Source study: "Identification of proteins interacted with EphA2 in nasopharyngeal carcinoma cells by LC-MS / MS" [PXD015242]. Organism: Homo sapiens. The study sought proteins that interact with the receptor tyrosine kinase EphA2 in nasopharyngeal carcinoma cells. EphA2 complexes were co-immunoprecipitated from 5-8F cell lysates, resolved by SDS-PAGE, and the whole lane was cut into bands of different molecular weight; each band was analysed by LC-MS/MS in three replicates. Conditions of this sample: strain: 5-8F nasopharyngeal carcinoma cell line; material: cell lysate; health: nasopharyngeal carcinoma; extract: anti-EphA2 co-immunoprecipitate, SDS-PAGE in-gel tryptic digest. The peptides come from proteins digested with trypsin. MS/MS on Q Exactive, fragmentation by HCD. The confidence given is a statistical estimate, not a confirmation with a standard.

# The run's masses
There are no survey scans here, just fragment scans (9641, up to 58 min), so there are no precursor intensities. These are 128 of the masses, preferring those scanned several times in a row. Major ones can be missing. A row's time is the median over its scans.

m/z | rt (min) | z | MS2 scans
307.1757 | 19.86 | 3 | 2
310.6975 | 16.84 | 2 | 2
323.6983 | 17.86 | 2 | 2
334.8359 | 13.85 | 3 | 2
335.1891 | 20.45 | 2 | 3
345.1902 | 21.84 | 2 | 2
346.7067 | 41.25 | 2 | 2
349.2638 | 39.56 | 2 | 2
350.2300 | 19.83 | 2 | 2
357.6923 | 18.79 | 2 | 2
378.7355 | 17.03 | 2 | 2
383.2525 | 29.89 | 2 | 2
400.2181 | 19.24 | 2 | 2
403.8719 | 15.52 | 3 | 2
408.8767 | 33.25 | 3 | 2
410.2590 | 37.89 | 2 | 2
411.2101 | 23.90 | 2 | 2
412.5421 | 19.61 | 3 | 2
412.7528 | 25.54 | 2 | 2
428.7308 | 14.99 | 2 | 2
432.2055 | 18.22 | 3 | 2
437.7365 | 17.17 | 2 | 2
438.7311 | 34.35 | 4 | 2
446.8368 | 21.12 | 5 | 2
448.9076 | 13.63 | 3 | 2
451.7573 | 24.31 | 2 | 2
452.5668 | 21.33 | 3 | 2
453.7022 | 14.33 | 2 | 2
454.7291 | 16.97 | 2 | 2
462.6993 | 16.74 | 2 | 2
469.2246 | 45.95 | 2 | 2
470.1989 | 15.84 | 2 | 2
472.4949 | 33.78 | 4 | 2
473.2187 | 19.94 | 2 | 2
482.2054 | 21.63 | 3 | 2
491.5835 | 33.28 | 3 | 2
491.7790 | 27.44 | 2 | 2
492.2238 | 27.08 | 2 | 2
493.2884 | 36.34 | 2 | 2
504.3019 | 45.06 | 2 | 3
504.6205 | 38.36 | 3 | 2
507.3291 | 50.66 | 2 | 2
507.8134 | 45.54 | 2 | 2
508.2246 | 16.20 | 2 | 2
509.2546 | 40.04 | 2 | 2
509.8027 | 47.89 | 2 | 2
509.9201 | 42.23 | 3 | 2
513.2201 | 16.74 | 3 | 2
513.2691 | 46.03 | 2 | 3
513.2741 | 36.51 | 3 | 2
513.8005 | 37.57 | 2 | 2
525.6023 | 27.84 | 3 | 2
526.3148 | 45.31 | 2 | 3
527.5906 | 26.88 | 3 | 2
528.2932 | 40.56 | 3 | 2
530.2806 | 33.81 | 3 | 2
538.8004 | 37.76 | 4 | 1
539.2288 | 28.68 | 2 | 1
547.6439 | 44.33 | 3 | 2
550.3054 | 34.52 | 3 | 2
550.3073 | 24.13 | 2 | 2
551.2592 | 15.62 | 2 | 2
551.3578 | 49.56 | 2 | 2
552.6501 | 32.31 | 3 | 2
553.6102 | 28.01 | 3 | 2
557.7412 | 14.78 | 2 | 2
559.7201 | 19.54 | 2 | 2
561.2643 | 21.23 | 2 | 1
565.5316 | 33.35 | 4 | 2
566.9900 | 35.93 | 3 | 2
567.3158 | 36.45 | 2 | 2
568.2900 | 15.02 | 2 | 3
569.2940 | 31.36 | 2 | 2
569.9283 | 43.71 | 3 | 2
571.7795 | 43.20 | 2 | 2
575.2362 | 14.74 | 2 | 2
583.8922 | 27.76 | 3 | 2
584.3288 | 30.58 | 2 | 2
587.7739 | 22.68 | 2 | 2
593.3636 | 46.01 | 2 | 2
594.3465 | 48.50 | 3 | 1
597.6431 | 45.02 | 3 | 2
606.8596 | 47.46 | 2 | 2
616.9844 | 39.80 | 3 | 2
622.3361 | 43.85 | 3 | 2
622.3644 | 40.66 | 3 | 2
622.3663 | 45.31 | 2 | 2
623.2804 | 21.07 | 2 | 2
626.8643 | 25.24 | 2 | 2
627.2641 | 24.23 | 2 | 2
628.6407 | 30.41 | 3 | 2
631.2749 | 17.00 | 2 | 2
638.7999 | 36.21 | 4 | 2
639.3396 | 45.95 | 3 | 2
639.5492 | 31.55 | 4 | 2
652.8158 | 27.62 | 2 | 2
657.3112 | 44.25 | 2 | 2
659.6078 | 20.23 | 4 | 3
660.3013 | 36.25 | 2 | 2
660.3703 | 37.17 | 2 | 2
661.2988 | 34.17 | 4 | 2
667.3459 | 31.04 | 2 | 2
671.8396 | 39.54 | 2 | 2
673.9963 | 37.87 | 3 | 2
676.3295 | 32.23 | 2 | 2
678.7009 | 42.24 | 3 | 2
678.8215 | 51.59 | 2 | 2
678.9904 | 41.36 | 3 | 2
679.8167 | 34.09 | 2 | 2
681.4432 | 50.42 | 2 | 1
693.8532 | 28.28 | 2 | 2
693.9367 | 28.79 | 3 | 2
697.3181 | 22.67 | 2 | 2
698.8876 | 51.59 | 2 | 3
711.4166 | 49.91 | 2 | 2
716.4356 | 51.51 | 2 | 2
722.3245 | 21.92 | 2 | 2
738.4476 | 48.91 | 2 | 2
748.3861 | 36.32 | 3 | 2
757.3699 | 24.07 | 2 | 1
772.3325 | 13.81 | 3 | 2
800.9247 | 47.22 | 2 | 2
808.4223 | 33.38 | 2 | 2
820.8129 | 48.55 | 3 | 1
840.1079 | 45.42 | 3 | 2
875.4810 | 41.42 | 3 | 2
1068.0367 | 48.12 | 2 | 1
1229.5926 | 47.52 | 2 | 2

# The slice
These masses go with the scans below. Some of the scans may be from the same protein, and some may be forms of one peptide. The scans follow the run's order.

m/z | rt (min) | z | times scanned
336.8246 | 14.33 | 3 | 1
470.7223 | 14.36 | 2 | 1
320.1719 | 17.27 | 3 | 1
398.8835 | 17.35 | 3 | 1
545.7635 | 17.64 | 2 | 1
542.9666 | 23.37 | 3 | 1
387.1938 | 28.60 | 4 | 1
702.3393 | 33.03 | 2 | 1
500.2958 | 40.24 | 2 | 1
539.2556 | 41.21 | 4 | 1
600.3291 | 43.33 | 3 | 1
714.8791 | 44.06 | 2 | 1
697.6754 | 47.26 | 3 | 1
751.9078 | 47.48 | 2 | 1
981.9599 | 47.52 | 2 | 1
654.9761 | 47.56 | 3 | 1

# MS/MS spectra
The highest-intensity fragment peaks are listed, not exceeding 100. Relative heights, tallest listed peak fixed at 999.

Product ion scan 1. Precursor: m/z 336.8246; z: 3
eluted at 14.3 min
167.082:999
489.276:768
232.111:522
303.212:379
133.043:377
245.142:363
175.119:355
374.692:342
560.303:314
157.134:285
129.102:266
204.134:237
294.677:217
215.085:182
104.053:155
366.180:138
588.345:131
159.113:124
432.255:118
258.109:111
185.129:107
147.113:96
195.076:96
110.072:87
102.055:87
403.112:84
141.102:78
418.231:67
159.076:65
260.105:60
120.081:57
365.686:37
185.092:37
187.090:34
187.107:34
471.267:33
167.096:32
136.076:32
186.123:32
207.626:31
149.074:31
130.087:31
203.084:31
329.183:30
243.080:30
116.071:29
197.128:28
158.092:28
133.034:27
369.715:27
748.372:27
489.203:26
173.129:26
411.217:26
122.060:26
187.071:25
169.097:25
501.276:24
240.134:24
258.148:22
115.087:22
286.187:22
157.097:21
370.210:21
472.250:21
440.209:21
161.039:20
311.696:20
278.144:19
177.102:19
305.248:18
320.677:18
Top candidate: EMC(cam)VGEKR, high, 99%
Source protein: Peptidyl-prolyl cis-trans isomerase FKBP9 (FKBP9, O95302) (or a close relative)
Fragment assignments: a1 102.06, Imm-M 104.05, internal-VG-CO 129.10, Imm-C(cam) 133.04, internal-VG 157.10, y1-NH3 158.09, internal-GE-CO 159.08, y1 175.12, internal-GE 187.07, y3-H2O++ 207.63, internal-C(cam)V-CO 232.11, b2-H2O 243.08, y4++ 245.14, internal-C(cam)V 260.11, y2-NH3 286.19, y5++ 294.68, y2 303.21, y6-H2O++ 365.69, y6-NH3++ 366.18, y6++ 374.69, b3-H2O 403.11, y3 432.26, y7++ 440.21, y4-H2O 471.27, y4-NH3 472.25, y4 489.28, y5 588.35, y6 748.37

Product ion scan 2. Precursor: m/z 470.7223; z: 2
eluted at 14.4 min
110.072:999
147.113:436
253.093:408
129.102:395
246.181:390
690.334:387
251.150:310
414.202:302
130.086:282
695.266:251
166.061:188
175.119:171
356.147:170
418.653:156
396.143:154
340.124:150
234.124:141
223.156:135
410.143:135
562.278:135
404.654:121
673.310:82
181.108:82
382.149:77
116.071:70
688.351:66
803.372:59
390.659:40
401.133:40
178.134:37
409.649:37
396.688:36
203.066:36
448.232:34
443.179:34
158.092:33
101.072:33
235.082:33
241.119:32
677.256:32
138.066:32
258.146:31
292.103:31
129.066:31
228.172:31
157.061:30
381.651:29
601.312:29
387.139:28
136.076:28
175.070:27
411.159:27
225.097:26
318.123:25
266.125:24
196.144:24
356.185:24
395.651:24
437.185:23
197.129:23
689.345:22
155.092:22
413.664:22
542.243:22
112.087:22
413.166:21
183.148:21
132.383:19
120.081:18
Top candidate: HDSPE(me)DVK, medium, 65% or HDSPED(me)VK, very low, 20%
The peaks do not settle the modification site.
Source protein: Stress-induced-phosphoprotein 1 (STIP1, P31948)
Fragment assignments (first sequence): Imm-H 110.07, y1-H2O 129.10, y1-NH3 130.09, y1 147.11, internal-DS-CO 175.07, internal-DS 203.07, a2 225.10, y2-H2O 228.17, b2-H2O 235.08, internal-PE(me) 241.12, y2 246.18, b2 253.09, b3 340.12, internal-PE(me)D 356.15, internal-DSPE(me) 443.18, y5 601.31, b6-H2O 677.26, y6 688.35, b6 695.27, y7 803.37

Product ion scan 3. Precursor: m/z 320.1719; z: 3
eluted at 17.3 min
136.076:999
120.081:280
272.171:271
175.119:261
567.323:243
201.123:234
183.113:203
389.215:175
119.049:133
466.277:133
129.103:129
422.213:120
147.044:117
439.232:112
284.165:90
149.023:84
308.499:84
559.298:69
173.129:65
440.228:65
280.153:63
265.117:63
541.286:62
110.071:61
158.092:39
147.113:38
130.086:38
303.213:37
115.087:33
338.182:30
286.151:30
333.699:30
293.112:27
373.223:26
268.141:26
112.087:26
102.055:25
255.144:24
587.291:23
Top candidate: YEVTYRK, high, 99%
Source protein: Ephrin type-A receptor 2 (EPHA2, P29317)
Fragment assignments: Imm-E 102.06, Imm-R-NH3 112.09, y1-H2O 129.10, y1-NH3 130.09, Imm-Y 136.08, y1 147.11, internal-VT-CO 173.13, internal-VT-H2O 183.11, internal-VT 201.12, a2 265.12, y4++ 284.17, b2 293.11, y2 303.21, y5++ 333.70, y6-H2O++ 389.22, y3 466.28, y4 567.32

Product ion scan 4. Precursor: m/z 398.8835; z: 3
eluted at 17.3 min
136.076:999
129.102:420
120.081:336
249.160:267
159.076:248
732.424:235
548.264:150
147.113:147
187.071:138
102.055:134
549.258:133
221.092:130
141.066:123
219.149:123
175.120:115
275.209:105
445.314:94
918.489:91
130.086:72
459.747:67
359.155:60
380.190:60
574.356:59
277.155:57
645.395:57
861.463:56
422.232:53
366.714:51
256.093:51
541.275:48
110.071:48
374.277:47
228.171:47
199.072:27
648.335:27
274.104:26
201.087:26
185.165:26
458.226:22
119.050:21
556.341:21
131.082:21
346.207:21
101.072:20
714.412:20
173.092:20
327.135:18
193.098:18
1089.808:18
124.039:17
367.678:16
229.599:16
Top candidate: unassigned

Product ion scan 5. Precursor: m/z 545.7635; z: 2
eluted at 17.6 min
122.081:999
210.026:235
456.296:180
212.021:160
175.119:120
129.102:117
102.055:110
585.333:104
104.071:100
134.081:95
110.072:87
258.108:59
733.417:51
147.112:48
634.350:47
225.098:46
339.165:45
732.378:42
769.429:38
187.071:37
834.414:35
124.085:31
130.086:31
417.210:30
Top candidate: AGETM(ox)EPALR, high, 99%
Source protein: Uridine-cytidine kinase-like 1 (UCKL1, Q9NWZ5)
Fragment assignments: Imm-E 102.06, y1 175.12, b3 258.11, y7++ 417.21, y4 456.30, y5 585.33, y6 732.38

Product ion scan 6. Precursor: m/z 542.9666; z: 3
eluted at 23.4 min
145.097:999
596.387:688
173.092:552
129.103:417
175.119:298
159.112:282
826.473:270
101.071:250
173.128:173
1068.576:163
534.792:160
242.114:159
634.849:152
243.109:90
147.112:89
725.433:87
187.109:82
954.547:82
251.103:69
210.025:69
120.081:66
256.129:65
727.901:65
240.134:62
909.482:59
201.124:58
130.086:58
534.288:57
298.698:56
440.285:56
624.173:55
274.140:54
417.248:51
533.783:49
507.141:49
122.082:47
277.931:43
Top candidate: TASVSINQTEPPKVR, high, 99%
Source protein: Ephrin type-A receptor 2 (EPHA2, P29317)
Fragment assignments: Imm-Q 101.07, a2 145.10, internal-SV-CO 159.11, b2 173.09, internal-SI-CO 173.13, y1 175.12, internal-SV 187.11, internal-SI 201.12, b3-H2O 242.11, internal-NQ 243.11, internal-SVS-H2O 256.13, internal-SVS 274.14, y5++ 298.70, y9++ 534.79, y5 596.39, y11++ 634.85, y6 725.43, y13++ 727.90, y7 826.47, y8 954.55, y9 1068.58

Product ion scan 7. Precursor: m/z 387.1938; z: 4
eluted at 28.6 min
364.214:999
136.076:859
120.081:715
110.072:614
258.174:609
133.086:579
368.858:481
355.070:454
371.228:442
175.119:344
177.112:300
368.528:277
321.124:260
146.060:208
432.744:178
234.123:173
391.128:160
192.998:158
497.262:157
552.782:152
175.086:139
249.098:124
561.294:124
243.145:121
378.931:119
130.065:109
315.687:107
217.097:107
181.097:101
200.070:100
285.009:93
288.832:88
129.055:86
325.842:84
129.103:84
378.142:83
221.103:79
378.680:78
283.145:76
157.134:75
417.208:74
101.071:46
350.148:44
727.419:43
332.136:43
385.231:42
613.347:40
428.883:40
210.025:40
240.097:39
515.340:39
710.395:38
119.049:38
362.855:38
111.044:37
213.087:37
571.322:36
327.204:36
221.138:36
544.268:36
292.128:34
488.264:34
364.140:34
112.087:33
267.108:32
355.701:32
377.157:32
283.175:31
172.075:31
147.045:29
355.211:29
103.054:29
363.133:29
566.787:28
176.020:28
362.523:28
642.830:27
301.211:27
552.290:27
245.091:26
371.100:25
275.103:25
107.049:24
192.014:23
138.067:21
Top candidate: NFYQEHPDLARR, high, 99%
Source protein: Probable ATP-dependent RNA helicase DDX5 (DDX5, P17844)
Fragment assignments: Imm-Q 101.07, Imm-H 110.07, Imm-R-NH3 112.09, Imm-F 120.08, Imm-Y 136.08, y1 175.12, internal-PD 213.09, a2 234.12, y6+++ 243.15, b2-NH3 245.09, internal-EH-H2O 249.10, y4++ 258.17, internal-EH 267.11, y7+++ 288.83, internal-YQ 292.13, y5++ 315.69, internal-HPD 350.15, y6-H2O++ 355.21, y6-NH3++ 355.70, y6++ 364.21, y3-NH3 385.23, y10+++ 428.88, y7++ 432.74, y8-H2O++ 488.26, y8++ 497.26, y4 515.34, y9-H2O++ 552.29, y9-NH3++ 552.78, y9++ 561.29, y5-NH3 613.35, y10++ 642.83, y6-NH3 710.40, y6 727.42

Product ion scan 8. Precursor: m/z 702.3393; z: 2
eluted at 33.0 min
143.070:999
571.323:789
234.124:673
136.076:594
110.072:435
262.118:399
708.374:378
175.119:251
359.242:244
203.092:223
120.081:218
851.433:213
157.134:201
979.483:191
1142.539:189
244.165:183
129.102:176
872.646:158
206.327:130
Top candidate: NFYQE(me)HPDLAR, fairly high, 90%
Source protein: Probable ATP-dependent RNA helicase DDX5 (DDX5, P17844)
Fragment assignments: Imm-H 110.07, Imm-F 120.08, Imm-Y 136.08, y1 175.12, a2 234.12, b2 262.12, y3 359.24, y5 571.32, y6 708.37, y7 851.43, y8 979.48, y9 1142.54

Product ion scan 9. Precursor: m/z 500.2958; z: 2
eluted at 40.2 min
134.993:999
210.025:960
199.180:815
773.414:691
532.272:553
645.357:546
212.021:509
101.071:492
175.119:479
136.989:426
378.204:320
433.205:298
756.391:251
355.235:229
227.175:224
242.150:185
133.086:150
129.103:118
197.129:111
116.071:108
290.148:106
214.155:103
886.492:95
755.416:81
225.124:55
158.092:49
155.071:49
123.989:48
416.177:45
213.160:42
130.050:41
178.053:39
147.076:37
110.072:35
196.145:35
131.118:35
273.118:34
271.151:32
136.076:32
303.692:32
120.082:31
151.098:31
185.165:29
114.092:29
Top candidate: LLQLVE(me)DR, fairly high, 90%
Source protein: Probable ATP-dependent RNA helicase DDX5 (DDX5, P17844)
Fragment assignments: Imm-Q 101.07, y1-NH3 158.09, y1 175.12, internal-LV-CO 185.17, a2 199.18, internal-LV 213.16, internal-LQ-CO 214.16, b2 227.18, internal-LQ 242.15, y2-NH3 273.12, y2 290.15, b3 355.24, y6-H2O++ 378.20, y3-NH3 416.18, y3 433.21, y4 532.27, y5 645.36, y6-NH3 756.39, y6 773.41, y7 886.49

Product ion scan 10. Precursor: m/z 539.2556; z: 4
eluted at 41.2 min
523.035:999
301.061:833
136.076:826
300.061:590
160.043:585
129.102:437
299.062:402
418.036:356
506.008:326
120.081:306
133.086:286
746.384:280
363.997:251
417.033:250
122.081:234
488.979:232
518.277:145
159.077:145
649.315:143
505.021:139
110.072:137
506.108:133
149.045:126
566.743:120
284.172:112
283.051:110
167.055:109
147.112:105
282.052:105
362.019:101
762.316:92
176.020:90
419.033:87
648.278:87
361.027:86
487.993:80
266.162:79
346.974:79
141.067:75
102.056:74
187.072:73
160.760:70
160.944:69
Top candidate: no peptide assigned

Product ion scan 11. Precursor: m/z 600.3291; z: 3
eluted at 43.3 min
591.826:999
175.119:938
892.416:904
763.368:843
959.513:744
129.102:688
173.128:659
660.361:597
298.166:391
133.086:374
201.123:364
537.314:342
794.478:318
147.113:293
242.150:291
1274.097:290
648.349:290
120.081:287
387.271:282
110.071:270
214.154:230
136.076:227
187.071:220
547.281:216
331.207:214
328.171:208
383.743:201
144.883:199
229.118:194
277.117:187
Top candidate: VEKIPGGIIEDSC(pam)VLR, low, 40% or another sequence or form, low, 60%
Source protein: T-complex protein 1 subunit gamma (CCT3, P49368), if the peptide is right
Fragment assignments: y1 175.12, a2 201.12, b2 229.12, y3 387.27, y5 648.35, y6 763.37, b8 794.48, y7 892.42

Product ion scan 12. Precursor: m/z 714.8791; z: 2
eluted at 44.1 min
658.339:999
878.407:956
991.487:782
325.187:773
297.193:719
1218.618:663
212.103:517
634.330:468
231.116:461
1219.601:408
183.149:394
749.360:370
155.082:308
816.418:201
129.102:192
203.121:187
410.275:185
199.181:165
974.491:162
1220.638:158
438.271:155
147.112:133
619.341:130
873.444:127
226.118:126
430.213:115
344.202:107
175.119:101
Top candidate: IPGGIIEDSC(cam)VLR, high, 99%
Source protein: T-complex protein 1 subunit gamma (CCT3, P49368)
Fragment assignments: internal-PG 155.08, y1 175.12, a2 183.15, internal-PGG 212.10, a4 297.19, b4 325.19, a5 410.28, b5 438.27, y5 634.33, y12++ 658.34, y6 749.36, y7 878.41, y8 991.49, y11 1218.62

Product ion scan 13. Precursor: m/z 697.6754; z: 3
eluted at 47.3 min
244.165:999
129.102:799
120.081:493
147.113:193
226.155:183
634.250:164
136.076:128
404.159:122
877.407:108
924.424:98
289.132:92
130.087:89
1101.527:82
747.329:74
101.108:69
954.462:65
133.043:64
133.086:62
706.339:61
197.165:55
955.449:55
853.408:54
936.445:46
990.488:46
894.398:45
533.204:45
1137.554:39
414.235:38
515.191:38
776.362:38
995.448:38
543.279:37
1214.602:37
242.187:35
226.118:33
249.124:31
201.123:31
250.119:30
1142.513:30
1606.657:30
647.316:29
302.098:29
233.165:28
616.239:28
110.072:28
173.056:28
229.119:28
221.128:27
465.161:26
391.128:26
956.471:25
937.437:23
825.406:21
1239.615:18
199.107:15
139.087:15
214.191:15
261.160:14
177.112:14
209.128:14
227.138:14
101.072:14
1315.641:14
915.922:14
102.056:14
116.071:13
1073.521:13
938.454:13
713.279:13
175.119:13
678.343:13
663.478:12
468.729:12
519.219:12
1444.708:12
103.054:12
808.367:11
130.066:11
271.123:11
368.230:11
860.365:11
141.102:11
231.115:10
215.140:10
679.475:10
Top candidate: unidentified

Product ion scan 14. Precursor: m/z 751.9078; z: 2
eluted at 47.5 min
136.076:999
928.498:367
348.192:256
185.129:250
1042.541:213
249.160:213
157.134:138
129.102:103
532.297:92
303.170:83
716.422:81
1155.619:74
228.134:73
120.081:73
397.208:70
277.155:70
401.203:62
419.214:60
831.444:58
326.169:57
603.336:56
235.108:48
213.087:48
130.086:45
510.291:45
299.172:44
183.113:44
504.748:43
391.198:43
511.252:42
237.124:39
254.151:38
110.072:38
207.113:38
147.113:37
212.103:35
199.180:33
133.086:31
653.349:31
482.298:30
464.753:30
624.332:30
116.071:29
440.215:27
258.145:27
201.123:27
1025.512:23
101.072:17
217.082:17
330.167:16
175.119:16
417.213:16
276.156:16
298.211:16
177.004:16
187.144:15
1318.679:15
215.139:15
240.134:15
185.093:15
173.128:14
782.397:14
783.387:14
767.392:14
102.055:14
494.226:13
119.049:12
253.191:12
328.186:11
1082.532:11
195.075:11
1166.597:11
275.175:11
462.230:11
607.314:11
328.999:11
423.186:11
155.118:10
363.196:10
Top candidate: LAYINPDLALE(me)EK, fairly high, 90%
Source protein: Stress-induced-phosphoprotein 1 (STIP1, P31948)
Fragment assignments: Imm-E 102.06, y1-H2O 129.10, y1-NH3 130.09, Imm-Y 136.08, y1 147.11, a2 157.13, internal-PD-CO 185.09, b2 185.13, internal-AY-CO 207.11, internal-NP 212.10, internal-PD 213.09, internal-IN 228.13, internal-AY 235.11, internal-YI-CO 249.16, y2-H2O 258.15, y2 276.16, internal-YI 277.16, internal-LAL 298.21, internal-PDL 326.17, internal-ALE(me) 328.19, b3 348.19, internal-YIN 391.20, internal-PDLA 397.21, y3-H2O 401.20, y3 419.21, internal-INPD 440.22, y8++ 464.75, internal-PDLAL 510.29, y4 532.30, y5 603.34, internal-PDLALE(me) 653.35, y6 716.42, y7 831.44, y8 928.50, y9-NH3 1025.51, y9 1042.54, y10 1155.62, y11 1318.68

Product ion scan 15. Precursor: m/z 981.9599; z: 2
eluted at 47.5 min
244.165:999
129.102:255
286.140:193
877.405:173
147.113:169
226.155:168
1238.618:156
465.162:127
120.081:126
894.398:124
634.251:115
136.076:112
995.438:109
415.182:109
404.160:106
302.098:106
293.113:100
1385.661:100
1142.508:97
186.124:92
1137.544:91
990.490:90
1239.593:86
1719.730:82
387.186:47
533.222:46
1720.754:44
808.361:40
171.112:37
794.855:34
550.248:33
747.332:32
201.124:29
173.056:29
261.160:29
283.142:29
Top candidate: no confident match

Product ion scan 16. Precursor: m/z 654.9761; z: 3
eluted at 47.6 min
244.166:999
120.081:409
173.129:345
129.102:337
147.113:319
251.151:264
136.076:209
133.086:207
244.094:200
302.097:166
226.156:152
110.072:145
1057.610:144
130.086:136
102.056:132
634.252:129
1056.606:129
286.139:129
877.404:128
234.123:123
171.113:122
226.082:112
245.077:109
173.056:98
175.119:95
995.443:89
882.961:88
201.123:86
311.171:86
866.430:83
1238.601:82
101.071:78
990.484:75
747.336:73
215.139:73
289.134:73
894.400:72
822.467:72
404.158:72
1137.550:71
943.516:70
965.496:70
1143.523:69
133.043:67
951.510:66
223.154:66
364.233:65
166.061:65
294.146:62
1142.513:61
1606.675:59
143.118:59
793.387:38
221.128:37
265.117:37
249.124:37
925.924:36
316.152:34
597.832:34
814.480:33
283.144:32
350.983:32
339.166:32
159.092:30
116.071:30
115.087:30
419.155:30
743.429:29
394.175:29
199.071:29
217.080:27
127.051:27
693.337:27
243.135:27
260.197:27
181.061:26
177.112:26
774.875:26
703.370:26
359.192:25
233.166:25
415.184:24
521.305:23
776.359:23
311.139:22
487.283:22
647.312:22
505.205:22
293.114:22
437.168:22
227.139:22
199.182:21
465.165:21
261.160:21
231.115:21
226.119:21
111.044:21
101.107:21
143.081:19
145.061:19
Top candidate: no peptide assigned

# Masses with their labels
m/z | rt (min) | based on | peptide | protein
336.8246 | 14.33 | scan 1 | EMC(cam)VGEKR | FKBP9 (or a close relative)
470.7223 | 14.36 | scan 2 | HDSPE(me)DVK (site uncertain) | STIP1
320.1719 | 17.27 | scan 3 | YEVTYRK | EPHA2
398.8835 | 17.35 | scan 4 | not assigned | -
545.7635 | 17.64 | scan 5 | AGETM(ox)EPALR | UCKL1
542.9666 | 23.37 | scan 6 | TASVSINQTEPPKVR | EPHA2
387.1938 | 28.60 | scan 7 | NFYQEHPDLARR | DDX5
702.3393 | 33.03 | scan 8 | NFYQE(me)HPDLAR | DDX5
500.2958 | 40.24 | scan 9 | LLQLVE(me)DR | DDX5
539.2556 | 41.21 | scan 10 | not assigned | -
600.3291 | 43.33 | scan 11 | VEKIPGGIIEDSC(pam)VLR (only a guess) | CCT3, if the peptide is right
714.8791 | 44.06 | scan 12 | IPGGIIEDSC(cam)VLR | CCT3
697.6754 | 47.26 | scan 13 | not assigned | -
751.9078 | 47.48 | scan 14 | LAYINPDLALE(me)EK | STIP1
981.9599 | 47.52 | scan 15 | not assigned | -
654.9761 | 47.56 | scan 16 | not assigned | -

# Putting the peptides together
- Scans 2 and 14: 2 peptides of Stress-induced-phosphoprotein 1 (STIP1, P31948). These scans cover residues 352-364 and 479-486 of its 543 residues.
- Scans 3 and 6: 2 peptides of Ephrin type-A receptor 2 (EPHA2, P29317). These scans cover residues 429-443 and 469-475 of its 976 residues.
- Scans 7, 8 and 9: 3 peptides of Probable ATP-dependent RNA helicase DDX5 (DDX5, P17844). These scans cover residues 57-68 and 471-478 of its 614 residues.